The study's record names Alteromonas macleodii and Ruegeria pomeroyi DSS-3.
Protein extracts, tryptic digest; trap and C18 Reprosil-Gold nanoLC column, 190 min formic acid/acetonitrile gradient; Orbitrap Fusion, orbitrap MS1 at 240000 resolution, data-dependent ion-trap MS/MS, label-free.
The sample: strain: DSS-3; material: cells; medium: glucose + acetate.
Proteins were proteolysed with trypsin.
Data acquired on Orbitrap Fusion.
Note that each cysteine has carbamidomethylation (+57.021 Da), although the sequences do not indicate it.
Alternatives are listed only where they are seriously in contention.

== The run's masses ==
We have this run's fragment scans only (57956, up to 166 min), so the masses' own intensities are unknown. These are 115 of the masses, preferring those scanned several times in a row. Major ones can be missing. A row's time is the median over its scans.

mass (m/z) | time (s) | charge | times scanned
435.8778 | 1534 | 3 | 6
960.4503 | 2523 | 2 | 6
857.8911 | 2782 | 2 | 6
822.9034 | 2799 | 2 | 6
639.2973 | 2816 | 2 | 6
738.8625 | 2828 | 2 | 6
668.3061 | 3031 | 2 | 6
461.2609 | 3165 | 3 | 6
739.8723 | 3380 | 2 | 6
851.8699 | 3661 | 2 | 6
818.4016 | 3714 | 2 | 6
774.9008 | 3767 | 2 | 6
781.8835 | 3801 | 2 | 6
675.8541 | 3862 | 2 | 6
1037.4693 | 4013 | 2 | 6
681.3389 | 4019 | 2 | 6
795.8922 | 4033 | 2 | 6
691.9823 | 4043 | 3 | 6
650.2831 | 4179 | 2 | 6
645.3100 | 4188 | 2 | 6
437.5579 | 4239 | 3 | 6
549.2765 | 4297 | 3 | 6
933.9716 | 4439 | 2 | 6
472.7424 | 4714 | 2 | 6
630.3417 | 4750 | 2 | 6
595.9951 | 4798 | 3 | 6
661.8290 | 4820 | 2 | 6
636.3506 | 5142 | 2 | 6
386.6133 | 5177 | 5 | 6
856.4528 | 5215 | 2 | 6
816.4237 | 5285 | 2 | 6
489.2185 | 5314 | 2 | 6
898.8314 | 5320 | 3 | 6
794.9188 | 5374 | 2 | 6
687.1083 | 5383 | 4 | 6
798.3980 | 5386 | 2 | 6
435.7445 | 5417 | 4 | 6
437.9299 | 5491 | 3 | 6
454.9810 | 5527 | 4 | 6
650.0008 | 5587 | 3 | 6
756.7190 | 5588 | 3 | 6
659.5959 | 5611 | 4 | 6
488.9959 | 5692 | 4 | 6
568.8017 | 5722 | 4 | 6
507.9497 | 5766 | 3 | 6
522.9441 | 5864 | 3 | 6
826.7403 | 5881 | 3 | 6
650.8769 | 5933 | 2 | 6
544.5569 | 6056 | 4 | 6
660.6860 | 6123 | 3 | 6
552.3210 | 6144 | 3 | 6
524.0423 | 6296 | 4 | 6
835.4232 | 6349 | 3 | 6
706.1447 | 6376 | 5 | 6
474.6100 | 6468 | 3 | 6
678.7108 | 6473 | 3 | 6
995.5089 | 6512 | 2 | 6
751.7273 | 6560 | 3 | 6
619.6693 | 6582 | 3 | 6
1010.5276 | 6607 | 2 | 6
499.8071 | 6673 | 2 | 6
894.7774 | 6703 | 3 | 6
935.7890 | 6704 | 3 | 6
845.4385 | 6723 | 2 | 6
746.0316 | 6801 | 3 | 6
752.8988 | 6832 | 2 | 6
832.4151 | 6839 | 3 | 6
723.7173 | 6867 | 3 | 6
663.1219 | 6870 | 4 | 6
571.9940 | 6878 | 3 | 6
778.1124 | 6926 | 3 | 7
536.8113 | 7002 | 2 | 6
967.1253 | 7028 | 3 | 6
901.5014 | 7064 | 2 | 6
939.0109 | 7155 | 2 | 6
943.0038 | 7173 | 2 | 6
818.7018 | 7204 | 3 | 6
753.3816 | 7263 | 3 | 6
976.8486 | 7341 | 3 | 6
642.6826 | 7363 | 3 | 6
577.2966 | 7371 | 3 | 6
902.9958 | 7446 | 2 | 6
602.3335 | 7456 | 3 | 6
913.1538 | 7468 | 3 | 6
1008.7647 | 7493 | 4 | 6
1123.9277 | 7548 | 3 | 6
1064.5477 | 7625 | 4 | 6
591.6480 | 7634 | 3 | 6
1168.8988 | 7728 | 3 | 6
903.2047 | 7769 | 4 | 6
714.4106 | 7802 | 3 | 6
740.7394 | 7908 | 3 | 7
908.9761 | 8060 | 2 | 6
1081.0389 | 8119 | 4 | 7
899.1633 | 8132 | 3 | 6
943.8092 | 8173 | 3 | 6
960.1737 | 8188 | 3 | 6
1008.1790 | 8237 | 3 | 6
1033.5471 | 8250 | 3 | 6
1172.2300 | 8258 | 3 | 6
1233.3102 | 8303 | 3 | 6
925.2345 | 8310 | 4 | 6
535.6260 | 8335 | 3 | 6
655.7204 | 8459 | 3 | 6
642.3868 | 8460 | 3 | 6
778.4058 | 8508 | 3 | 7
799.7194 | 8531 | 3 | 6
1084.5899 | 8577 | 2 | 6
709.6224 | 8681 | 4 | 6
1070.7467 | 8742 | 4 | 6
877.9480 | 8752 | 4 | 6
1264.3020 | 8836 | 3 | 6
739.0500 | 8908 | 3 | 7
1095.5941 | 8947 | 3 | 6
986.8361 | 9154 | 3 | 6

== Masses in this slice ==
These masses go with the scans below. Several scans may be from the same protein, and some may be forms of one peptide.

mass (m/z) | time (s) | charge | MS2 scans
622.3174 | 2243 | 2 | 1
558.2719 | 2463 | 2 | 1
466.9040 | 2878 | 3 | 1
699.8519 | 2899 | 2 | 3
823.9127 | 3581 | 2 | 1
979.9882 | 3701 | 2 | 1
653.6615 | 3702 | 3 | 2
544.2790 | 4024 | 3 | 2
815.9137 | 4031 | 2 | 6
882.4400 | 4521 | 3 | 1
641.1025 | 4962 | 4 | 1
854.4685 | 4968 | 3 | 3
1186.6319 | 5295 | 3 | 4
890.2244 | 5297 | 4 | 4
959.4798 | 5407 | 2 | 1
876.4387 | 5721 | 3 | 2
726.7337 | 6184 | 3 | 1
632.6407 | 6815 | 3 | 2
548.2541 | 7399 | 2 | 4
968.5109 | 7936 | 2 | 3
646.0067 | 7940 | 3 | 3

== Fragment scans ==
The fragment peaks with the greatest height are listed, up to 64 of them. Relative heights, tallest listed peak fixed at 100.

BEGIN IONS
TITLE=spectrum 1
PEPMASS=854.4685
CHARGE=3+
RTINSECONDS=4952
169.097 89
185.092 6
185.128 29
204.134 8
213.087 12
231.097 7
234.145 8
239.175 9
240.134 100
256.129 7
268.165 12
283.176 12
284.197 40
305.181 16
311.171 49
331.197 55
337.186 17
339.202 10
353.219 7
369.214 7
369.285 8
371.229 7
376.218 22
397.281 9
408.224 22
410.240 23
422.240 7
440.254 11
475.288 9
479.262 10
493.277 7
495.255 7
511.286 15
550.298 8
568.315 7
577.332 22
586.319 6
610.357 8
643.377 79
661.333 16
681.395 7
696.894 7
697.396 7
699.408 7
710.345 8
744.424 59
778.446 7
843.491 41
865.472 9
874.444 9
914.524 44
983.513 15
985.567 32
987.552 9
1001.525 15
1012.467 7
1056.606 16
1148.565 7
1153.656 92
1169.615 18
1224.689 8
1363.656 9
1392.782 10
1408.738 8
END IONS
Ions assigned: y2 +GK (204.134); y3 +T (305.181); y4 +A (376.218); y5 +V (475.288); y7 +PA (643.377); y8 +T (744.424); y9 +V (843.491); y10 +A (914.524); y11 +A (985.567); y12 +A (1056.606); y13 +P (1153.656); y13^2 (577.332); y14 +A (1224.689); y16 +PA (1392.782); y16^2 (696.894); b2 +LA (185.128); b3 +V (284.197); b4 +I (397.281); b8 (699.408); b12 (1001.525); b14 +PA (1169.615); b17 +PAA (1408.738); b7-18 (610.357); b8-18 (681.395); b12-18 (983.513); a4 (369.285); int(PA) (169.097); int(SP) (185.092); int(APA) (240.134); int(ASP) (256.129); int(PAV) (268.165); int(APAA) (311.171); int(PAPA) (337.186); int(PAVA) (339.202); int(AVTP) (369.214); int(AVIS) (371.229); int(PAPAA) (408.224); int(PAAAV) (410.240); int(PAAPAA) (479.262); int(PAAAVT) (511.286); y16^2 13C (697.396)
Ranked matches:
#1 LAVISGSASGASPAPAAPAAAVTPAVATGK [99%]
Source protein: Dihydrolipoyllysine-residue succinyltransferase component of 2-oxoglutarate dehydrogenase complex (sucB, Q5LXC8)

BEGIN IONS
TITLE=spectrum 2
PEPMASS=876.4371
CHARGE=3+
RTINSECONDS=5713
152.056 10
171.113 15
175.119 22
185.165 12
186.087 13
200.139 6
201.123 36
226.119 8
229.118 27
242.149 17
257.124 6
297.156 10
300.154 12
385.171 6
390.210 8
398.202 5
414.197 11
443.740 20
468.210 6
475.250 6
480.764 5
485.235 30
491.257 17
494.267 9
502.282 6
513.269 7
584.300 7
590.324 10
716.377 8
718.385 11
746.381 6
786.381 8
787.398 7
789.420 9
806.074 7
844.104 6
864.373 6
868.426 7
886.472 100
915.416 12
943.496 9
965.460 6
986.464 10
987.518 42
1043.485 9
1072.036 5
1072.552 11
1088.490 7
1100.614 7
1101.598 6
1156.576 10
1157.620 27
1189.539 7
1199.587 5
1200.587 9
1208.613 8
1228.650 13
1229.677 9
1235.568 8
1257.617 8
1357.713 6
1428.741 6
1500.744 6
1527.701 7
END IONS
Ions assigned: y1 +R (175.119); y4 +GTG (390.210); y5 +T (491.257); y6 +V (590.324); y7 +Q (718.385); y8 +A (789.420); y9 +P (886.472); y9^2 (443.740); y10 +T (987.518); y10^2 (494.267); y11 +I (1100.614); y12 +G (1157.620); y13 +A (1228.650); y14 +E (1357.713); y15 +A (1428.741); y22^2 (1072.036); b2 +DI (229.118); b3 +A (300.154); b4 +N (414.197); b5 +A (485.235); b12 (1199.587); b16 (1527.701); b5-17 (468.210); a2 (201.123); int(GI) (171.113); int(AN) (186.087); int(KA) (200.139); int(AGI) (242.149); int(ANA) (257.124); int(PAQ) (297.156); int(PSAE) (385.171); int(TPAQ) (398.202); int(PSAEK) (513.269); int(PSAEKA) (584.300)
Ranked matches:
#1 DIANAPSAEKAMAEAGITPAQVTGTGR [99%]
Source protein: Dihydrolipoyllysine-residue succinyltransferase component of 2-oxoglutarate dehydrogenase complex (sucB, Q5LXC8)

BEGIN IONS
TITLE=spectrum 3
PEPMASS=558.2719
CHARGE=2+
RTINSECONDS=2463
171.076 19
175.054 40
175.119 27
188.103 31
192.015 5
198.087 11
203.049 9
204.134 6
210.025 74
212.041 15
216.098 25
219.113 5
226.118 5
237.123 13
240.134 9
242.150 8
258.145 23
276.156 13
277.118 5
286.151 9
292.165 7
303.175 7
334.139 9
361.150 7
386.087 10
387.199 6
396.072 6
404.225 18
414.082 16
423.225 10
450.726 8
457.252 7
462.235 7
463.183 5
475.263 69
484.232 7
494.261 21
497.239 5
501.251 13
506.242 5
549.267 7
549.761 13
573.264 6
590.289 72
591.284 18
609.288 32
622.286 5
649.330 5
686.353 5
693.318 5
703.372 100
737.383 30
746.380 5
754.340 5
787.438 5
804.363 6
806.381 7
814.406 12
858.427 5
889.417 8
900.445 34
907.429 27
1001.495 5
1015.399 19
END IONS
Ions assigned: y2 +EK (276.156); y3 +F (423.225); y4 +A (494.261); y5 +D (609.288); y6 +K (737.383); y7 +Y (900.445); y7^2 (450.726); y8 +T (1001.495); y8^2 (501.251); b2 +NT (216.098); b5 +YKD (622.286); b6 +A (693.318); y2-18 (258.145); b2-18 (198.087); b3-18 (361.150); a2 (188.103); p-18^2 (549.267); p-17^2 (549.761); int(DAF) (334.139); int(KDAF) (462.235); int(DAFE) (463.183)
Ranked matches:
#1 NTYKDAFEK [99%]
Source protein: Dihydrolipoyllysine-residue succinyltransferase component of 2-oxoglutarate dehydrogenase complex (sucB, Q5LXC8)

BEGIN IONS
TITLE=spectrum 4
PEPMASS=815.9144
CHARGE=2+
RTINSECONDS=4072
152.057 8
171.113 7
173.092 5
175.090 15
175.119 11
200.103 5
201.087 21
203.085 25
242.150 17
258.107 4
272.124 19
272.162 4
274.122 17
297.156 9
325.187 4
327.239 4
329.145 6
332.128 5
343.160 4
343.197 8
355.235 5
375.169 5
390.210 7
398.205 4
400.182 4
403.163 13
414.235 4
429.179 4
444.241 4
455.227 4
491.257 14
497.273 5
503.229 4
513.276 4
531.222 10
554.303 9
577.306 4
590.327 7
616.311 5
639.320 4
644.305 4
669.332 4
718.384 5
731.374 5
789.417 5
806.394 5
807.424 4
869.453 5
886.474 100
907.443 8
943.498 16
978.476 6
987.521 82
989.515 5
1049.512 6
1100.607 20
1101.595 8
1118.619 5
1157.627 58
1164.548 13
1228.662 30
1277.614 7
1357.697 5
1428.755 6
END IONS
Compared with scan 2, the neutral mass is about 996.48 Da lighter. Recurring here: scan 2's y8, y9, y10, y11, y12, y13, y14 and y15. Shifted by that mass: scan 2's b16 to 531.222 (b6 here).
Ions assigned: y1 +R (175.119); y4 +GTG (390.210); y5 +T (491.257); y6 +V (590.327); y7 +Q (718.384); y8 +A (789.417); y9 +P (886.474); y10 +T (987.521); y11 +I (1100.607); y12 +G (1157.627); y13 +A (1228.662); y14 +E (1357.697); y15 +A (1428.755); b2 +AM (203.085); b3 +A (274.122); b4 +E (403.163); b6 +AG (531.222); b7 +I (644.305); y9-17 (869.453); a2 (175.090); a4 (375.169); a6 (503.229); a7 (616.311); int(GI) (171.113); int(AE-28) (173.092); int(AQ) (200.103); int(AE) (201.087); int(AGI) (242.150); int(EAG) (258.107); int(AEA) (272.124); int(GIT) (272.162); int(PAQ) (297.156); int(AEAG) (329.145); int(MAE) (332.128); int(AGIT) (343.197); int(TPAQ) (398.205); int(PAQVT) (497.273)
Ranked matches:
#1 AMAEAGITPAQVTGTGR [99%]
Source protein: Dihydrolipoyllysine-residue succinyltransferase component of 2-oxoglutarate dehydrogenase complex (sucB, Q5LXC8)

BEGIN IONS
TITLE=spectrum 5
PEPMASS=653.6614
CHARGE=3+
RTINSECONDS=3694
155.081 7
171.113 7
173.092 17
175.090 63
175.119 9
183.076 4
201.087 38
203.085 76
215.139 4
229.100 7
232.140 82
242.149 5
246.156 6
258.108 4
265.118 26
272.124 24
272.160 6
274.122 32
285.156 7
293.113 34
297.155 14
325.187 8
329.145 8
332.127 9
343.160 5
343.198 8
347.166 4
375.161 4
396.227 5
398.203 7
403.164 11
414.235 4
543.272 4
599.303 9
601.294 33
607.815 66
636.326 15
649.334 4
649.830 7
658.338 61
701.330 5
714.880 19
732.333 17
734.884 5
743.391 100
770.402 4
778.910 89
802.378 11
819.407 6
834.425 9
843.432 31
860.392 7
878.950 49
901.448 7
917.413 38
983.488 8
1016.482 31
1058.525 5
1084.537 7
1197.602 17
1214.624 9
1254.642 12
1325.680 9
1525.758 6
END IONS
Compared with scan 4, the neutral mass is about 328.15 Da heavier. Shared peaks include scan 4's b2, b3, b4 and y1. Shifted by that mass: scan 4's y5 to 819.407 (y8 here), y9 to 1214.624 (y12 here).
Ions assigned: y1 +R (175.119); y2 +G (232.140); y3 +D (347.166); y8 (819.407); y12 (1214.624); y12^2 (607.815); y13^2 +T (658.338); y14^2 +I (714.880); y15^2 +G (743.391); y16^2 +A (778.910); y17^2 +E (843.432); y18^2 +A (878.950); b2 +AM (203.085); b3 +A (274.122); b4 +E (403.164); y7-17 (701.330); y8-17 (802.378); y9-17 (901.448); y12-17 (1197.602); y12-17^2 (599.303); y13-18^2 (649.334); y13-17^2 (649.830); y15-17^2 (734.884); y16-17^2 (770.402); y17-18^2 (834.425); a2 (175.090); int(GI) (171.113); int(AE-28) (173.092); int(AE-18) (183.076); int(AE) (201.087); int(IT) (215.139); int(AGI) (242.149); int(EAG) (258.108); int(AEA) (272.124); int(GIT) (272.160); int(PAQ) (297.155); int(AEAG) (329.145); int(MAE) (332.127); int(AGIT) (343.198); int(PAQV) (396.227); int(TPAQ) (398.203)
Ranked matches:
#1 AMAEAGITPAQVTGTGRDGR [99%]
Source protein: Dihydrolipoyllysine-residue succinyltransferase component of 2-oxoglutarate dehydrogenase complex (sucB, Q5LXC8)

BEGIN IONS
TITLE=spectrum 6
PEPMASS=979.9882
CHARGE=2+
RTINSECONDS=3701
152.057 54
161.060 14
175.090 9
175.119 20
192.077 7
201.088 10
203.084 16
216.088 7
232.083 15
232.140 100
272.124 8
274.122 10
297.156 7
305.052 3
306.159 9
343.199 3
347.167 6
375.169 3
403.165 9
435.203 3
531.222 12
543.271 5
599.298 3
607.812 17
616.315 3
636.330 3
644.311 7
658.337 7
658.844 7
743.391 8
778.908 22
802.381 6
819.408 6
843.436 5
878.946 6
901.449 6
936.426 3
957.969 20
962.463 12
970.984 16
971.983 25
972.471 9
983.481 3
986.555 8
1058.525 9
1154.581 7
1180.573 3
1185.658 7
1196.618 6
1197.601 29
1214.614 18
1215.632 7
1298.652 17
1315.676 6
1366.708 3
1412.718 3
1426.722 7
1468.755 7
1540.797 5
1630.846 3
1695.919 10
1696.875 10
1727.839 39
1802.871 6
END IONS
Same neutral mass as scan 5, in a different charge state and at about the same time. Shared peaks include scan 5's y8, y12, y12^2, y13^2, y15^2, y16^2, y17^2 and y18^2.
Ions assigned: y1 +R (175.119); y2 +G (232.140); y3 +D (347.167); y8 (819.408); y12 (1214.614); y12^2 (607.812); y13 +T (1315.676); y13^2 (658.337); y15^2 +GI (743.391); y16^2 +A (778.908); y17^2 +E (843.436); y18^2 +A (878.946); b2 +AM (203.084); b3 +A (274.122); b4 +E (403.165); b6 +AG (531.222); b7 +I (644.311); b14 (1298.652); b18 (1727.839); y5-17 (543.271); y8-17 (802.381); y9-17 (901.449); y12-18 (1196.618); y12-17 (1197.601); y12-17^2 (599.298); y15-17 (1468.755); a2 (175.090); a4 (375.169); a7 (616.315); p-18^2 (970.984); int(AE) (201.088); int(AEA) (272.124); int(PAQ) (297.156); int(AGIT) (343.199); y13^2 13C (658.844)
Ranked matches:
#1 AMAEAGITPAQVTGTGRDGR [99%]
Source protein: Dihydrolipoyllysine-residue succinyltransferase component of 2-oxoglutarate dehydrogenase complex (sucB, Q5LXC8)

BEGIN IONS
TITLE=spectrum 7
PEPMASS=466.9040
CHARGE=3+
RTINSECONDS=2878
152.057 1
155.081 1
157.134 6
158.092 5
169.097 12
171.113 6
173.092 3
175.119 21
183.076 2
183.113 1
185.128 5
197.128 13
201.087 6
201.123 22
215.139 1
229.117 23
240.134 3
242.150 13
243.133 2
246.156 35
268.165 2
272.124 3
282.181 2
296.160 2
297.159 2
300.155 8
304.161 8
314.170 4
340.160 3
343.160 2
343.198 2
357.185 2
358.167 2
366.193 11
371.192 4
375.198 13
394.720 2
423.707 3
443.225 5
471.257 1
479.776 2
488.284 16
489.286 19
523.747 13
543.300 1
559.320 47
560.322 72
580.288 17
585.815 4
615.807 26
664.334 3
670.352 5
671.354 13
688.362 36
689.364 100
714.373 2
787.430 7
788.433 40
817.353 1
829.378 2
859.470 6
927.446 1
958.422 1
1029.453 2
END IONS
Ions assigned: y1 +R (175.119); y2 +E (304.161); y6^2 (366.193); y7^2 +D (423.707); y9^2 +AE (523.747); y10^2 +L (580.288); y11^2 +A (615.807); y12^2 +P (664.334); y12^3 (443.225); b2 +AP (169.097); b3 +A (240.134); y1-17 (158.092); y6-18^2 (357.185); y7-17 (829.378); y8-17 (958.422); y9-17 (1029.453)
Ranked matches:
#1 APALAEDAAREER [99%]
Source protein: Dihydrolipoyllysine-residue succinyltransferase component of 2-oxoglutarate dehydrogenase complex (sucB, Q5LXC8)

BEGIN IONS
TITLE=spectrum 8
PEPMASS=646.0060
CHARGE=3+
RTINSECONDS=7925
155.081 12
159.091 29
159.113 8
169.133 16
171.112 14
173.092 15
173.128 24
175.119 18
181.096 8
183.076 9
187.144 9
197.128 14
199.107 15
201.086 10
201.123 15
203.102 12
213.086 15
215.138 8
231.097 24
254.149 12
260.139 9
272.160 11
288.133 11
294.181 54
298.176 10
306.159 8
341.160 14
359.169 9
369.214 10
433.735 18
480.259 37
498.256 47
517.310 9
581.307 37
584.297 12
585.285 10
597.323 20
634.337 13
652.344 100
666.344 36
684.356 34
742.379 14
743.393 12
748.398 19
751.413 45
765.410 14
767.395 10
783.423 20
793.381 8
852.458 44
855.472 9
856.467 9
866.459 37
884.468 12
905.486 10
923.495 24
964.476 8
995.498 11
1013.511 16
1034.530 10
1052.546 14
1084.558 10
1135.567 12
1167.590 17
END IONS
Ions assigned: y2 +FK (294.181); y3 +W (480.259); y4 +T (581.307); y5 +A (652.344); y6 +V (751.413); y7 +T (852.458); y8 +A (923.495); y9 +E (1052.546); b2 +VP (197.128); b3 +T (298.176); b6 +LGE (597.323); b7 +S (684.356); b8 +V (783.423); b9 +T (884.468); b10 +E (1013.511); b11 +A (1084.558); y5-18 (634.337); y8-18 (905.486); y9-18 (1034.530); y10-18 (1135.567); b7-18 (666.344); b8-18 (765.410); b9-18 (866.459); b10-18 (995.498); b12-18 (1167.590); a2 (169.133); int(AT-18) (155.081); int(LG) (171.112); int(AT) (173.092); int(VT-28) (173.128); int(PT-18) (181.096); int(EA-18) (183.076); int(TL-28) (187.144); int(PT) (199.107); int(EA) (201.086); int(VT) (201.123); int(TE-28) (203.102); int(TE-18) (213.086); int(TL) (215.138); int(TE) (231.097); int(TLG-18) (254.149); int(TW-28) (260.139); int(TLG) (272.160); int(TW) (288.133); int(ATW-18) (341.160); int(ATW) (359.169); int(PTLG) (369.214); int(PTLGE) (498.256); int(PTLGES) (585.285); Imm-W (159.091)
Ranked matches:
#1 VPTLGESVTEATVATWFK [95%]
Source protein: Dihydrolipoyllysine-residue succinyltransferase component of 2-oxoglutarate dehydrogenase complex (sucB, Q5LXC8)

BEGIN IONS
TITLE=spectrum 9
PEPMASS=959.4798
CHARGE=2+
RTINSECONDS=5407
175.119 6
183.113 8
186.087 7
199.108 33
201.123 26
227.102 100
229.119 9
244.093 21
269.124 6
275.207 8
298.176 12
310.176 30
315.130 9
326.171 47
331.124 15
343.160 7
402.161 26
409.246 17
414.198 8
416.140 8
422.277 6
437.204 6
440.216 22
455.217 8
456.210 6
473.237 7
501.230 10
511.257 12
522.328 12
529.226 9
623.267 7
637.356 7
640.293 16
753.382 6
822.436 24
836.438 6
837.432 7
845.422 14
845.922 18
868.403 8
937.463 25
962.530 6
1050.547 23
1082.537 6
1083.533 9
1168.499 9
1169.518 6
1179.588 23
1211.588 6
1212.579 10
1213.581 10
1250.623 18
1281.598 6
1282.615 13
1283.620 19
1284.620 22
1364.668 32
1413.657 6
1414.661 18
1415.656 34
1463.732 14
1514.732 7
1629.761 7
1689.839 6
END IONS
Ions assigned: y2 +YK (310.176); y3 +V (409.246); y4 +I (522.328); y5 +D (637.356); y7 +GQ (822.436); y8 +D (937.463); y9 +I (1050.547); y10 +E (1179.588); y11 +A (1250.623); y12 +N (1364.668); y13 +V (1463.732); y15 +PE (1689.839); y15^2 (845.422); b2 +EV (229.119); b3 +P (326.171); b4 +E (455.217); b8 (868.403); b12 (1281.598); b4-18 (437.204); a2 (201.123); a3 (298.176); int(NAE) (315.130); int(EVN) (343.160); int(EVNA) (414.198); int(DGQD) (416.140); int(PEVN) (440.216); int(PEVNAE) (640.293); y15^2 13C (845.922)
Ranked matches:
#1 EVPEVNAEIDGQDIVYK [99%]
Source protein: Dihydrolipoyllysine-residue succinyltransferase component of 2-oxoglutarate dehydrogenase complex (sucB, Q5LXC8)

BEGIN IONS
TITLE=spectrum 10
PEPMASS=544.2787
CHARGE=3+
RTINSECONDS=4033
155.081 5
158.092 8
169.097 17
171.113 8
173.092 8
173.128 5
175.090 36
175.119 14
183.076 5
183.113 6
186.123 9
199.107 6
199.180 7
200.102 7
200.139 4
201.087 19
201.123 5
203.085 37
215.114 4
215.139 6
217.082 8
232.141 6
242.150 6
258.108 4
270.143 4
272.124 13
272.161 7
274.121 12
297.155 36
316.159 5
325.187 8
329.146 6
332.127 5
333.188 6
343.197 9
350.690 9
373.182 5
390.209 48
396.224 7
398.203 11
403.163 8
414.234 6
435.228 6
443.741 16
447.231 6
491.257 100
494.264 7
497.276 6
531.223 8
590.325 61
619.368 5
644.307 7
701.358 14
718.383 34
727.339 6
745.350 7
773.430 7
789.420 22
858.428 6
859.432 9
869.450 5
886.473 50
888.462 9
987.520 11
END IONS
The same neutral mass as scan 4, at another charge. Recurring here: that scan's y1, y4, y5, y6, y7, y8, y9 and y10.
Ions assigned: y1 +R (175.119); y2 +G (232.141); y3 +T (333.188); y4 +G (390.209); y5 +T (491.257); y6 +V (590.325); y7 +Q (718.383); y8 +A (789.420); y9 +P (886.473); y9^2 (443.741); y10 +T (987.520); y10^2 (494.264); b2 +AM (203.085); b3 +A (274.121); b4 +E (403.163); b6 +AG (531.223); b7 +I (644.307); b8 +T (745.350); y1-17 (158.092); y2-17 (215.114); y3-17 (316.159); y4-17 (373.182); y7-17 (701.358); y7-18^2 (350.690); y9-17 (869.450); y9-17^2 (435.228); b8-18 (727.339); a2 (175.090); int(PA) (169.097); int(GI) (171.113); int(AE-28) (173.092); int(VT-28) (173.128); int(AE-18) (183.076); int(VT-18) (183.113); int(TP) (199.107); int(AQ) (200.102); int(AE) (201.087); int(VT) (201.123); int(IT) (215.139); int(AGI) (242.150); int(EAG) (258.108); int(TPA) (270.143); int(AEA) (272.124); int(GIT) (272.161); int(PAQ) (297.155); int(AEAG) (329.146); int(MAE) (332.127); int(AGIT) (343.197); int(PAQV) (396.224); int(TPAQ) (398.203)
Ranked matches:
#1 AMAEAGITPAQVTGTGR [99%]
Source protein: Dihydrolipoyllysine-residue succinyltransferase component of 2-oxoglutarate dehydrogenase complex (sucB, Q5LXC8)

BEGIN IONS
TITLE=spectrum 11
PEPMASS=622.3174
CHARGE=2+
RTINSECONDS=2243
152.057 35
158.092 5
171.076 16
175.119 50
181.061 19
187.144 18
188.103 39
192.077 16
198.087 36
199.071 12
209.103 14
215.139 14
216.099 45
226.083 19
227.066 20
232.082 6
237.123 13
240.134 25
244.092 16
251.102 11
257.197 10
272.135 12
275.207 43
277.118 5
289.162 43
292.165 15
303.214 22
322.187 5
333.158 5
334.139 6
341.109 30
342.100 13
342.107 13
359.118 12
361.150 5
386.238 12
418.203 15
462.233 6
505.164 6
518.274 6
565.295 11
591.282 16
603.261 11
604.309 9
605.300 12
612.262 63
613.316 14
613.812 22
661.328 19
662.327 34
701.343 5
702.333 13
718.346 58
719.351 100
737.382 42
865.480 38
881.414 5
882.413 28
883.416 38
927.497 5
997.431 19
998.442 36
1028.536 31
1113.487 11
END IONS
Against scan 3, this peptide measures about 128.09 Da heavier. Recurring here: scan 3's b2. Shifted by that mass, divided by the ion's charge: that scan's y5 to 737.382 (y6 here), y6 to 865.480 (y7 here), y7 to 1028.536 (y8 here), y8^2 to 565.295 (y9^2 here).
Ions assigned: y2 +KK (275.207); y6 (737.382); y7 +K (865.480); y8 +Y (1028.536); y9^2 +T (565.295); b2 +NT (216.099); y2-18 (257.197); y3-18 (386.238); b2-18 (198.087); b2-17 (199.071); b3-18 (361.150); a2 (188.103); p-18^2 (613.316); p-17^2 (613.812); int(DAF) (334.139); int(KDAF) (462.233)
Ranked matches:
#1 NTYKDAFEKK [99%]
Source protein: Dihydrolipoyllysine-residue succinyltransferase component of 2-oxoglutarate dehydrogenase complex (sucB, Q5LXC8)

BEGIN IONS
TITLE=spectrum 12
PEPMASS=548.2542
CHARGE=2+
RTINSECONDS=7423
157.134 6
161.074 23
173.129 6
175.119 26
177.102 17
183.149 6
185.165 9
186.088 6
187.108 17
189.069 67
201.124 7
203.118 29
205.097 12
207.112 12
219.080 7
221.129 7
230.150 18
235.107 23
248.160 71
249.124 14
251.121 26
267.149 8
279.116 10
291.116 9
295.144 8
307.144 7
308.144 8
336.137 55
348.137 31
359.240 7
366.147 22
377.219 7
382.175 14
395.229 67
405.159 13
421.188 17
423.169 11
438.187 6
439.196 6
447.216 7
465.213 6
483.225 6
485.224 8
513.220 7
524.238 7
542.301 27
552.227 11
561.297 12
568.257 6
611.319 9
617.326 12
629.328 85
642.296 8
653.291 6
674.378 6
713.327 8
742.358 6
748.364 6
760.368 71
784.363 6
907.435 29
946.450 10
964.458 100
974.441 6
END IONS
Ions assigned: y2 +TK (248.160); y3 +F (395.229); y4 +F (542.301); y5 +S (629.328); y6 +M (760.368); y7 +F (907.435); y8 +G (964.458); b2 +MG (189.069); b3 +F (336.137); y2-18 (230.150); y3-18 (377.219); y5-18 (611.319); y6-18 (742.358); y8-18 (946.450); a2 (161.074); a3 (308.144); int(GF-28) (177.102); int(GF) (205.097); int(SF-28) (207.112); int(MS) (219.080); int(FT-28) (221.129); int(SF) (235.107); int(FT) (249.124); int(FM-28) (251.121); int(FF-28) (267.149); int(FM) (279.116); int(FF) (295.144); int(FMS-18) (348.137); int(FMS) (366.147); int(SFF) (382.175); int(GFMS) (423.169); int(SFFT) (483.225); int(FMSF) (513.220)
Ranked matches:
#1 MGFMSFFTK [99%]
Source protein: Dihydrolipoyllysine-residue succinyltransferase component of 2-oxoglutarate dehydrogenase complex (sucB, Q5LXC8)

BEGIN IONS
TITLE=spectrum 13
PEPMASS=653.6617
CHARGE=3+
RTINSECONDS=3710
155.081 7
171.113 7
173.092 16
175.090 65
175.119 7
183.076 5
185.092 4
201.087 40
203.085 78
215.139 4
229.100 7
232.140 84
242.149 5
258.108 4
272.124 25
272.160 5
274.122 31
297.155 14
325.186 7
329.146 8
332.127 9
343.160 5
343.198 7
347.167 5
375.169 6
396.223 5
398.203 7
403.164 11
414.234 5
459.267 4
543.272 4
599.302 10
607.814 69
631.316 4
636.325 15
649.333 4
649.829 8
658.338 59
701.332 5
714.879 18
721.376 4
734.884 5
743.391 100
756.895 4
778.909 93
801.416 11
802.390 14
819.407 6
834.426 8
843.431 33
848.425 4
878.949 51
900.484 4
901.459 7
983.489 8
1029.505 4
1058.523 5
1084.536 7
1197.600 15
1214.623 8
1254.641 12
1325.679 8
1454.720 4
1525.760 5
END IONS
Same precursor as scan 5 and at about the same time. Recurring here: that scan's y12, y12^2, y13^2, y14^2, y15^2, y16^2, y17^2 and y18^2.
Ions assigned: y1 +R (175.119); y2 +G (232.140); y3 +D (347.167); y8 (819.407); y12 (1214.623); y12^2 (607.814); y13^2 +T (658.338); y14^2 +I (714.879); y15^2 +G (743.391); y16^2 +A (778.909); y17^2 +E (843.431); y18^2 +A (878.949); b2 +AM (203.085); b3 +A (274.122); b4 +E (403.164); y7-17 (701.332); y10-17 (1029.505); y12-17 (1197.600); y12-17^2 (599.302); y13-18^2 (649.333); y13-17^2 (649.829); y15-17^2 (734.884); y17-18^2 (834.426); a2 (175.090); a4 (375.169); int(GI) (171.113); int(AE-28) (173.092); int(AE-18) (183.076); int(AE) (201.087); int(IT) (215.139); int(AGI) (242.149); int(EAG) (258.108); int(AEA) (272.124); int(GIT) (272.160); int(PAQ) (297.155); int(AEAG) (329.146); int(MAE) (332.127); int(AGIT) (343.198); int(PAQV) (396.223); int(TPAQ) (398.203)
Ranked matches:
#1 AMAEAGITPAQVTGTGRDGR [99%]
Source protein: Dihydrolipoyllysine-residue succinyltransferase component of 2-oxoglutarate dehydrogenase complex (sucB, Q5LXC8)
Likely interfering peptide: TTTTVGLGDGLNR [z=2] - y4 (459.267); y6 (631.316); y8 (801.416); y9 (900.484)

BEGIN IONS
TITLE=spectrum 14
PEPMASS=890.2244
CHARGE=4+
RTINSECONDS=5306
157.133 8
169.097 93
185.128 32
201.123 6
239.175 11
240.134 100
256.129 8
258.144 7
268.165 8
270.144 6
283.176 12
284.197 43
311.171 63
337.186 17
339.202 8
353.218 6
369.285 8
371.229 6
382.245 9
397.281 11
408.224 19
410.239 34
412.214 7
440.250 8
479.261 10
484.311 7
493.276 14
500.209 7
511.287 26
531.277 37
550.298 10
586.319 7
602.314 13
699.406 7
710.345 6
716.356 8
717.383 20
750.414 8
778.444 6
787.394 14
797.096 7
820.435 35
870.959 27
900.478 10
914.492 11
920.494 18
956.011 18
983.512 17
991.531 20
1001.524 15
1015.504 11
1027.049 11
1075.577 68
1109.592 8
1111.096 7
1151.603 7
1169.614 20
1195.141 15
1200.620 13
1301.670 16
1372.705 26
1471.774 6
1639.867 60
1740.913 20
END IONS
Against scan 1, this peptide measures about 996.48 Da heavier. Recurring here: that scan's b2, b3, b4, b8, b12 and b14. Shifted by that mass: scan 1's y2 to 1200.620 (y12 here), y3 to 1301.670 (y13 here), y4 to 1372.705 (y14 here), y5 to 1471.774 (y15 here), y7 to 1639.867 (y17 here).
Ions assigned: y5 (531.277); y6 +A (602.314); y7 +N (716.356); y8 +A (787.394); y9 +I (900.478); y10 +D (1015.504); y12 +GK (1200.620); y13 +T (1301.670); y14 +A (1372.705); y15 +V (1471.774); y17 +PA (1639.867); y17^2 (820.435); y18 +T (1740.913); y18^2 (870.959); y19^2 +V (920.494); y20^2 +A (956.011); y21^2 +A (991.531); y22^2 +A (1027.049); y23^2 +P (1075.577); y23^3 (717.383); y24^2 +A (1111.096); y26^2 +PA (1195.141); y26^3 (797.096); b2 +LA (185.128); b3 +V (284.197); b4 +I (397.281); b5 +S (484.311); b8 +GSA (699.406); b11 +SGA (914.492); b12 +S (1001.524); b14 +PA (1169.614); y2-18 (258.144); b12-18 (983.512); b14-18 (1151.603); a2 (157.133); a4 (369.285); int(PA) (169.097); int(IS) (201.123); int(APA) (240.134); int(ASP) (256.129); int(PAV) (268.165); int(TPA) (270.144); int(APAA) (311.171); int(PAPA) (337.186); int(PAVA) (339.202); int(AVIS) (371.229); int(PAPAA) (408.224); int(PAAAV) (410.239); int(PAVAT) (440.250); int(PAAPAA) (479.261); int(PAAAVT) (511.287)
Ranked matches:
#1 LAVISGSASGASPAPAAPAAAVTPAVATGKDIANAPSAEK [99%]
Source protein: Dihydrolipoyllysine-residue succinyltransferase component of 2-oxoglutarate dehydrogenase complex (sucB, Q5LXC8)

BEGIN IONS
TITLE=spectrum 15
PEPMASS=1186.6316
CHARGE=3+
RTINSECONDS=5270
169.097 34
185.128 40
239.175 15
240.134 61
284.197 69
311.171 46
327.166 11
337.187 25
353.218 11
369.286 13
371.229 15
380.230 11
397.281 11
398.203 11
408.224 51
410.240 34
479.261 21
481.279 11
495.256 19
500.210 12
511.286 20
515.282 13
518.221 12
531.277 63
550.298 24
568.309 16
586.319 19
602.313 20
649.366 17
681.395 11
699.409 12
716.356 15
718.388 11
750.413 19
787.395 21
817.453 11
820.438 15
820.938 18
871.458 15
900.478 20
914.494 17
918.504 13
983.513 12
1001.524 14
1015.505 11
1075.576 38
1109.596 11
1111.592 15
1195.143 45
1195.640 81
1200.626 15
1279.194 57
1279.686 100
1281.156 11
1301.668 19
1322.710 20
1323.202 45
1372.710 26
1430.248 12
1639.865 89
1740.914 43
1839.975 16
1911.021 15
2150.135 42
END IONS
Same neutral mass as scan 14, in a different charge state. Shared peaks include scan 14's y12, y13, y14, y17, y17^2, y18, y23^2 and y26^2.
Ions assigned: y5 (531.277); y6 +A (602.313); y7 +N (716.356); y8 +A (787.395); y9 +I (900.478); y10 +D (1015.505); y12 +GK (1200.626); y13 +T (1301.668); y14 +A (1372.710); y17 +PAV (1639.865); y17^2 (820.438); y18 +T (1740.914); y19 +V (1839.975); y20 +A (1911.021); y23 +PAA (2150.135); y23^2 (1075.576); y26^2 +PAA (1195.143); y28^2 +PA (1279.194); y29^2 +S (1322.710); y32^2 +SGA (1430.248); b2 +LA (185.128); b3 +V (284.197); b4 +I (397.281); b8 (699.409); b11 +SGA (914.494); b12 +S (1001.524); b8-18 (681.395); b12-18 (983.513); a4 (369.286); int(PA) (169.097); int(APA) (240.134); int(APAA) (311.171); int(ASPA) (327.166); int(PAPA) (337.187); int(AVIS) (371.229); int(PAPAA) (408.224); int(PAAAV) (410.240); int(PAAPAA) (479.261); int(PAAAVT) (511.286); y17^2 13C (820.938); y26^2 13C (1195.640); y28^2 13C (1279.686); y29^2 13C (1323.202)
Ranked matches:
#1 LAVISGSASGASPAPAAPAAAVTPAVATGKDIANAPSAEK [99%]
Source protein: Dihydrolipoyllysine-residue succinyltransferase component of 2-oxoglutarate dehydrogenase complex (sucB, Q5LXC8)

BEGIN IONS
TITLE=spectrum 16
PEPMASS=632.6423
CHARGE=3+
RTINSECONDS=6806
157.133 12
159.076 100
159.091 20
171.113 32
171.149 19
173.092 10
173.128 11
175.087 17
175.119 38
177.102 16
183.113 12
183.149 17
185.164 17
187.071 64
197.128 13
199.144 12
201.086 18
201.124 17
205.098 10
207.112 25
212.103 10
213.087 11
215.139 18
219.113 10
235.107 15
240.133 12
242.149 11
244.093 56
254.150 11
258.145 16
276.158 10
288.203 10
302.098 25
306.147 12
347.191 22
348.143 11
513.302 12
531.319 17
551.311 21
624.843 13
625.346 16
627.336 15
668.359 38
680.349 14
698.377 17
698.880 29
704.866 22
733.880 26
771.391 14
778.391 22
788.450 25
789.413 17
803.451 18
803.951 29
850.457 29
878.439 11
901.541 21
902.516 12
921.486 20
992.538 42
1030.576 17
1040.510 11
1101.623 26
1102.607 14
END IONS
Ions assigned: y2 +EK (276.158); y3 +A (347.191); y5 +AI (531.319); y7 +EK (788.450); y8 +I (901.541); y9 +E (1030.576); y10 +A (1101.623); y10^2 (551.311); y11^2 +F (624.843); y12^2 +S (668.359); y13^2 +M (733.880); b2 +DA (187.071); b3 +D (302.098); y2-18 (258.145); y5-18 (513.302); a2 (159.076); int(SFA) (306.147); y11^2 13C (625.346)
Ranked matches:
#1 DADQMSFAEIEKAIAEK [99%]
Source protein: Dihydrolipoyllysine-residue succinyltransferase component of 2-oxoglutarate dehydrogenase complex (sucB, Q5LXC8)

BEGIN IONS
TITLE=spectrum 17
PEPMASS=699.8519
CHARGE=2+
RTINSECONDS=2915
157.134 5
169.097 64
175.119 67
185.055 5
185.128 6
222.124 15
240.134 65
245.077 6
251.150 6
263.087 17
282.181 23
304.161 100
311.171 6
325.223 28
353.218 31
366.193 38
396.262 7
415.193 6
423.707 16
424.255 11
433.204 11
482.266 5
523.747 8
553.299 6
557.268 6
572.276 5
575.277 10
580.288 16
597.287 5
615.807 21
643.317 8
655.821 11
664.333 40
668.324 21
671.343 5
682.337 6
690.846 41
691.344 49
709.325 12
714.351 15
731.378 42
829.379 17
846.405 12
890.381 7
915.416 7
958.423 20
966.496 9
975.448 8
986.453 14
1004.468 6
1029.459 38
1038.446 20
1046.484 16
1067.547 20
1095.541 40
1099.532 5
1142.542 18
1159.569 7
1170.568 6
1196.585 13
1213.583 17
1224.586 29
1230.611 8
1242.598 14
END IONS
Same neutral mass as scan 7, in a different charge state. Recurring here: that scan's y1, y2, y6^2, y7^2, y9^2, y10^2, y11^2 and y12^2.
Ions assigned: y1 +R (175.119); y2 +E (304.161); y3 +E (433.204); y6 +AAR (731.378); y6^2 (366.193); y7 +D (846.405); y7^2 (423.707); y8 +E (975.448); y9 +A (1046.484); y9^2 (523.747); y10 +L (1159.569); y10^2 (580.288); y11 +A (1230.611); y11^2 (615.807); y12^2 +P (664.333); b2 +AP (169.097); b3 +A (240.134); b4 +L (353.218); b5 +A (424.255); b6 +E (553.299); b7 +D (668.324); b10 +AAR (966.496); b11 +E (1095.541); b12 +E (1224.586); y3-18 (415.193); y4-17 (572.276); y5-17 (643.317); y6-17 (714.351); y7-17 (829.379); y8-17 (958.423); y9-17 (1029.459); y10-17 (1142.542); y11-17 (1213.583); y12-17^2 (655.821); b3-18 (222.124); a4 (325.223); a5 (396.262); a11 (1067.547); a12 (1196.585); p-18^2 (690.846); p-17^2 (691.344); int(AL-28) (157.134); int(AL) (185.128); int(ED) (245.077); int(PAL) (282.181); int(PALAED) (597.287)
Ranked matches:
#1 APALAEDAAREER [99%]
Source protein: Dihydrolipoyllysine-residue succinyltransferase component of 2-oxoglutarate dehydrogenase complex (sucB, Q5LXC8)

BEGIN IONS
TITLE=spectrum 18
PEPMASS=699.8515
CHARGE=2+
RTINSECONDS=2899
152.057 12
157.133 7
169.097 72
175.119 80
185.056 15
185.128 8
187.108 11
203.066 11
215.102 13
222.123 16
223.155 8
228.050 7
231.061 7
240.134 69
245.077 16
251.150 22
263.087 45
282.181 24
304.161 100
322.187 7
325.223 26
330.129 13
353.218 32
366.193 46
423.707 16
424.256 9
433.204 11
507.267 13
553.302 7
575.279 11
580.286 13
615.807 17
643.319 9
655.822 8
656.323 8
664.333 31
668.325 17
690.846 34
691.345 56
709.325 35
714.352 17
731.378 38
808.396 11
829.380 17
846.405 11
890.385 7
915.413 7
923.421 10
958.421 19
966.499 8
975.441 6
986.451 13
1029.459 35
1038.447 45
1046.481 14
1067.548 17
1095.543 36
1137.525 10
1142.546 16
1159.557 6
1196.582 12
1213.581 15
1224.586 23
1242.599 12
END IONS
Same precursor as scan 17 and at about the same time. Recurring here: scan 17's y6^2, y7, y7^2, y8, y9, y10^2, y11^2 and y12^2.
Ions assigned: y1 +R (175.119); y2 +E (304.161); y3 +E (433.204); y6 +AAR (731.378); y6^2 (366.193); y7 +D (846.405); y7^2 (423.707); y8 +E (975.441); y9 +A (1046.481); y10^2 +L (580.286); y11^2 +A (615.807); y12^2 +P (664.333); b2 +AP (169.097); b3 +A (240.134); b4 +L (353.218); b5 +A (424.256); b6 +E (553.302); b7 +D (668.325); b10 +AAR (966.499); b11 +E (1095.543); b12 +E (1224.586); y5-17 (643.319); y6-17 (714.352); y7-17 (829.380); y8-17 (958.421); y9-17 (1029.459); y10-17 (1142.546); y11-17 (1213.581); y12-17^2 (655.822); b3-18 (222.123); a4 (325.223); a11 (1067.548); a12 (1196.582); p-18^2 (690.846); p-17^2 (691.345); int(AL-28) (157.133); int(AL) (185.128); int(ED) (245.077); int(PAL) (282.181); y12-17^2 13C (656.323)
Ranked matches:
#1 APALAEDAAREER [99%]
Source protein: Dihydrolipoyllysine-residue succinyltransferase component of 2-oxoglutarate dehydrogenase complex (sucB, Q5LXC8)

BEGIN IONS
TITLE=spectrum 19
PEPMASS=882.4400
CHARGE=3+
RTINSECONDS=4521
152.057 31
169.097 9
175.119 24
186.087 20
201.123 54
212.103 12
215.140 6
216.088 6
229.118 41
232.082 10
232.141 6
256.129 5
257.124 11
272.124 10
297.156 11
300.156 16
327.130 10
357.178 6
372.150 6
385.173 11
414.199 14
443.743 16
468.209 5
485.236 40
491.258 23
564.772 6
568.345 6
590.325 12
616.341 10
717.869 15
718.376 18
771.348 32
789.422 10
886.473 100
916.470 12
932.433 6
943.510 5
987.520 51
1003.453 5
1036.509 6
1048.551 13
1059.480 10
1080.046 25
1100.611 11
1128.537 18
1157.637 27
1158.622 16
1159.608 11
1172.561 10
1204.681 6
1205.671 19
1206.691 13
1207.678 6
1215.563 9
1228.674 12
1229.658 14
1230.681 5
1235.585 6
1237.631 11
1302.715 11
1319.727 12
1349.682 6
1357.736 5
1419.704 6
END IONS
Ions assigned: y1 +R (175.119); y2 +G (232.141); y5 +TGT (491.258); y6 +V (590.325); y7 +Q (718.376); y8 +A (789.422); y9 +P (886.473); y9^2 (443.743); y10 +T (987.520); y11 +I (1100.611); y12 +G (1157.637); y13 +A (1228.674); y22^2 (1080.046); b2 +DI (229.118); b3 +A (300.156); b4 +N (414.199); b5 +A (485.236); b12 (1215.563); b5-17 (468.209); a2 (201.123); int(AP) (169.097); int(AN) (186.087); int(IT) (215.140); int(APS) (256.129); int(ANA) (257.124); int(AEA) (272.124); int(PAQ) (297.156); int(PSAE) (385.173)
Ranked matches:
#1 DIANAPSAEKAM[Oxidation]AEAGITPAQVTGTGR selected as M+2 [99%]
Source protein: Dihydrolipoyllysine-residue succinyltransferase component of 2-oxoglutarate dehydrogenase complex (sucB, Q5LXC8)

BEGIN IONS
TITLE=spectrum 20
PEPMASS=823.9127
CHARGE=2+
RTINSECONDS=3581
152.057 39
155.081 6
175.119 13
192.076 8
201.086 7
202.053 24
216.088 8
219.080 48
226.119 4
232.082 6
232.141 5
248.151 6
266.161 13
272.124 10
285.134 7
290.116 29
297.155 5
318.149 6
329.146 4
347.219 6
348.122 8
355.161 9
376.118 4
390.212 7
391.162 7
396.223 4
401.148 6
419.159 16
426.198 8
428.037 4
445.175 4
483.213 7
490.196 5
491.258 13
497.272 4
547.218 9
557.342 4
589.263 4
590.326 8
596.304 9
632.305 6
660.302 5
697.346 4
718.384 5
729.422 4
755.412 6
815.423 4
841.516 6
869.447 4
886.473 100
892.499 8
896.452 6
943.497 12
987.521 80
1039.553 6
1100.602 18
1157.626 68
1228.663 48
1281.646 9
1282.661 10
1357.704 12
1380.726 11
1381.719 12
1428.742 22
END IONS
Against scan 10, this peptide measures about 16.00 Da heavier. Shared peaks include scan 10's y1, y2, y4, y5, y6, y7, y9 and y10. Shifted by that mass: that scan's b2 to 219.080, b3 to 290.116, b4 to 419.159, b6 to 547.218, b7 to 660.302.
Ions assigned: y1 +R (175.119); y2 +G (232.141); y4 +GT (390.212); y5 +T (491.258); y6 +V (590.326); y7 +Q (718.384); y9 +PA (886.473); y10 +T (987.521); y11 +I (1100.602); y12 +G (1157.626); y13 +A (1228.663); y14 +E (1357.704); y15 +A (1428.742); b2 +AM[Oxidation] (219.080); b3 +A (290.116); b4 +E (419.159); b5 +A (490.196); b6 +G (547.218); b7 +I (660.302); y9-17 (869.447); b2-64 (155.081); b3-64 (226.119); b4-64 (355.161); b4-18 (401.148); b5-64 (426.198); b7-64 (596.304); b8-64 (697.346); a4 (391.162); a7 (632.305); int(AE) (201.086); int(AEA) (272.124); int(PAQ) (297.155); int(AEAG) (329.146); int(M[Oxidation]AE) (348.122); int(PAQV) (396.223); int(PAQVT) (497.272)
Ranked matches:
#1 AM[Oxidation]AEAGITPAQVTGTGR [99%]
Source protein: Dihydrolipoyllysine-residue succinyltransferase component of 2-oxoglutarate dehydrogenase complex (sucB, Q5LXC8)
Likely interfering peptide: HKVNQFYTAPTAIR [z=2] - b2 (266.161); y5 (557.342); y7 (729.422); y9 (1039.553); y12 (1380.726)

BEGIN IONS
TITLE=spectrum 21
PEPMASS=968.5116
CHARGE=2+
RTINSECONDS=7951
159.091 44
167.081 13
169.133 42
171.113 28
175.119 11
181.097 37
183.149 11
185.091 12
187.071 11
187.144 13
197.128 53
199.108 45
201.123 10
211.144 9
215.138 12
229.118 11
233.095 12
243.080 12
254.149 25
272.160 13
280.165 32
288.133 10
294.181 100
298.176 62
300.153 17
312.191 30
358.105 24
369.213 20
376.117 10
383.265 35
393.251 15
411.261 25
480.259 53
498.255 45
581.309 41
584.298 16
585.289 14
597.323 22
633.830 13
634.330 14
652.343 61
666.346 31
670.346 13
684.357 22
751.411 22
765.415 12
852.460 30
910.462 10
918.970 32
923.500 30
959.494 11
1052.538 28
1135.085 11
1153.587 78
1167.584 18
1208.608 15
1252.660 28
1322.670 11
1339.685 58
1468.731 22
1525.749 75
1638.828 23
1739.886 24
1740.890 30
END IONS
The same neutral mass as scan 8, in a different charge state and at about the same time. Recurring here: that scan's y2, y3, y4, y5, y6, y7, y8 and y9.
Ions assigned: y2 +FK (294.181); y3 +W (480.259); y4 +T (581.309); y5 +A (652.343); y6 +V (751.411); y7 +T (852.460); y8 +A (923.500); y9 +E (1052.538); y10 +T (1153.587); y11 +V (1252.660); y12 +S (1339.685); y12^2 (670.346); y13 +E (1468.731); y14 +G (1525.749); y15 +L (1638.828); y16 +T (1739.886); y17^2 +P (918.970); b2 +VP (197.128); b3 +T (298.176); b4 +L (411.261); b6 +GE (597.323); b7 +S (684.357); y5-18 (634.330); y12-17 (1322.670); y17-17^2 (910.462); b3-18 (280.165); b4-18 (393.251); b7-18 (666.346); b8-18 (765.415); b12-18 (1167.584); a2 (169.133); a4 (383.265); p-18^2 (959.494); int(LG) (171.113); int(PT-18) (181.097); int(GE) (187.071); int(TL-28) (187.144); int(PT) (199.108); int(VT) (201.123); int(TL) (215.138); int(TLG-18) (254.149); int(TLG) (272.160); int(TW) (288.133); int(LGE) (300.153); int(PTL) (312.191); int(PTLG) (369.213); int(PTLGE) (498.255); int(PTLGES) (585.289); Imm-W (159.091); y16 13C (1740.890)
Ranked matches:
#1 VPTLGESVTEATVATWFK [90%]
Source protein: Dihydrolipoyllysine-residue succinyltransferase component of 2-oxoglutarate dehydrogenase complex (sucB, Q5LXC8)

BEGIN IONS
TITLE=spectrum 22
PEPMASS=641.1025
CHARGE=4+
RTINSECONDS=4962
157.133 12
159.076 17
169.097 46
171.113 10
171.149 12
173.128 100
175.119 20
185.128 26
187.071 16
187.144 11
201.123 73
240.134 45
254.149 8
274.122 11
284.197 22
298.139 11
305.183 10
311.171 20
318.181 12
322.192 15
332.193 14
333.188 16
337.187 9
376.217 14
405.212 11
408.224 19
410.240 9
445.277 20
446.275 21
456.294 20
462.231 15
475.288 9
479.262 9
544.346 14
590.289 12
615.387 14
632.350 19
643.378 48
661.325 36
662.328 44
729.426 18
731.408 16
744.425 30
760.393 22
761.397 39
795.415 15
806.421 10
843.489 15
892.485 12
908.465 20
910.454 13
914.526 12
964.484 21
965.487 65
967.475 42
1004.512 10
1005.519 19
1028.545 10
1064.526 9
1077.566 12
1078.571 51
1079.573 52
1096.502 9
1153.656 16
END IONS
Same neutral mass as scan 1, at another charge and at about the same time. Shared peaks include that scan's y3, y4, y5, y7, y8, y9, y10 and y13.
Ions assigned: y3 +TGK (305.183); y4 +A (376.217); y5 +V (475.288); y7 +PA (643.378); y7^2 (322.192); y8 +T (744.425); y9 +V (843.489); y10 +A (914.526); y13 +PAA (1153.656); b2 +LA (185.128); b3 +V (284.197); a2 (157.133)
Ranked matches:
#1 LAVISGSASGASPAPAAPAAAVTPAVATGK [90%]
Source protein: Dihydrolipoyllysine-residue succinyltransferase component of 2-oxoglutarate dehydrogenase complex (sucB, Q5LXC8)
Likely interfering peptide: VKFTPSAPAEYNAVLNAK [z=3] - y3 (332.193); y4 (445.277); y5 (544.346); y6 (615.387); y7 (729.426); b7 (731.408); y8 (892.485); b10 (1028.545)

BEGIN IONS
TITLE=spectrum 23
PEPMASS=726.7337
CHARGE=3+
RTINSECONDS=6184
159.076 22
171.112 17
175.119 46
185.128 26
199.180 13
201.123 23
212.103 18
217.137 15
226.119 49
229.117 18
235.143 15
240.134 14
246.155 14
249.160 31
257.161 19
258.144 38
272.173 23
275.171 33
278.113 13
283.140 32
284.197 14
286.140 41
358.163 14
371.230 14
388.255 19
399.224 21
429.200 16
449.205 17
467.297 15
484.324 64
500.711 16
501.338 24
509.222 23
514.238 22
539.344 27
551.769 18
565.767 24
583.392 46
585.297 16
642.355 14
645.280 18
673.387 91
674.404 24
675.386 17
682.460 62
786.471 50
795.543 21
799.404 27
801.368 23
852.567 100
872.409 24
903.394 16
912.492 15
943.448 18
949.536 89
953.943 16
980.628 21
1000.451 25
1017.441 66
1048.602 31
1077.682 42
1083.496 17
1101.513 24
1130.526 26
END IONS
Ions assigned: y1 +R (175.119); y4 +PVI (484.324); y5 +V (583.392); y6 +V (682.460); y7 +L (795.543); y8 +G (852.567); y9 +Q (980.628); y10 +P (1077.682); y10^2 (539.344); b2 +NY (278.113); b4 +VH (514.238); b5 +M (645.280); b7 +GV (801.368); b8 +A (872.409); b9 +A (943.448); b11 +GT (1101.513); y4-17 (467.297); b11-18 (1083.496); int(PQG) (283.140)
Ranked matches:
#1 NYVHMGVAAGTPQGLVVPVIR [99%]
Source protein: Dihydrolipoyllysine-residue succinyltransferase component of 2-oxoglutarate dehydrogenase complex (sucB, Q5LXC8)
Likely interfering peptide: SANCLKNDNIVYIGDLIQK [z=3] - b2 (159.076); y2 (275.171); y3 (388.255); y4 (501.338); y6 (673.387); y7 (786.471); b8 (903.394); y8 (949.536); b9 (1017.441); y9 (1048.602); b10 (1130.526)

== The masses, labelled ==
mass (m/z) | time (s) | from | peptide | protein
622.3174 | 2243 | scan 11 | NTYKDAFEKK | sucB
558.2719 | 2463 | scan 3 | NTYKDAFEK | sucB
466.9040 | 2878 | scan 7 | APALAEDAAREER | sucB
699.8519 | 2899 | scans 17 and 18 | APALAEDAAREER | sucB
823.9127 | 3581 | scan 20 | AM[Oxidation]AEAGITPAQVTGTGR | sucB
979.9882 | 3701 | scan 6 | AMAEAGITPAQVTGTGRDGR | sucB
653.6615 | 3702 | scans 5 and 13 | AMAEAGITPAQVTGTGRDGR | sucB
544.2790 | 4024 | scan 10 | AMAEAGITPAQVTGTGR | sucB
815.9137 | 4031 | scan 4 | AMAEAGITPAQVTGTGR | sucB
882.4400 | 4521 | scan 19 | DIANAPSAEKAM[Oxidation]AEAGITPAQVTGTGR selected as M+2 | sucB
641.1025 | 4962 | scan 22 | LAVISGSASGASPAPAAPAAAVTPAVATGK | sucB
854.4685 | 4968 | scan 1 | LAVISGSASGASPAPAAPAAAVTPAVATGK | sucB
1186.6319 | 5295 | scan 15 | LAVISGSASGASPAPAAPAAAVTPAVATGKDIANAPSAEK | sucB
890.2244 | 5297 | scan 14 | LAVISGSASGASPAPAAPAAAVTPAVATGKDIANAPSAEK | sucB
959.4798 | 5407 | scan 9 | EVPEVNAEIDGQDIVYK | sucB
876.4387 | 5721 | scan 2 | DIANAPSAEKAMAEAGITPAQVTGTGR | sucB
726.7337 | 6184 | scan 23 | NYVHMGVAAGTPQGLVVPVIR | sucB
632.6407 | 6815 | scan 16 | DADQMSFAEIEKAIAEK | sucB
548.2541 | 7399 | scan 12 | MGFMSFFTK | sucB
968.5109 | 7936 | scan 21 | VPTLGESVTEATVATWFK | sucB
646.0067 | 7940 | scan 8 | VPTLGESVTEATVATWFK | sucB

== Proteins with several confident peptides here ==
- Scans 1, 2, 3, 4, 5, 6, 7, 8, 9, 10, 11, 12, 13, 14, 15, 16, 17, 18, 19, 20, 21, 22 and 23: 13 peptides of Dihydrolipoyllysine-residue succinyltransferase component of 2-oxoglutarate dehydrogenase complex (sucB, Q5LXC8). These scans cover residues 7-24, 172-231, 263-275, 315-324, 329-337 and 345-399 of its 502 residues.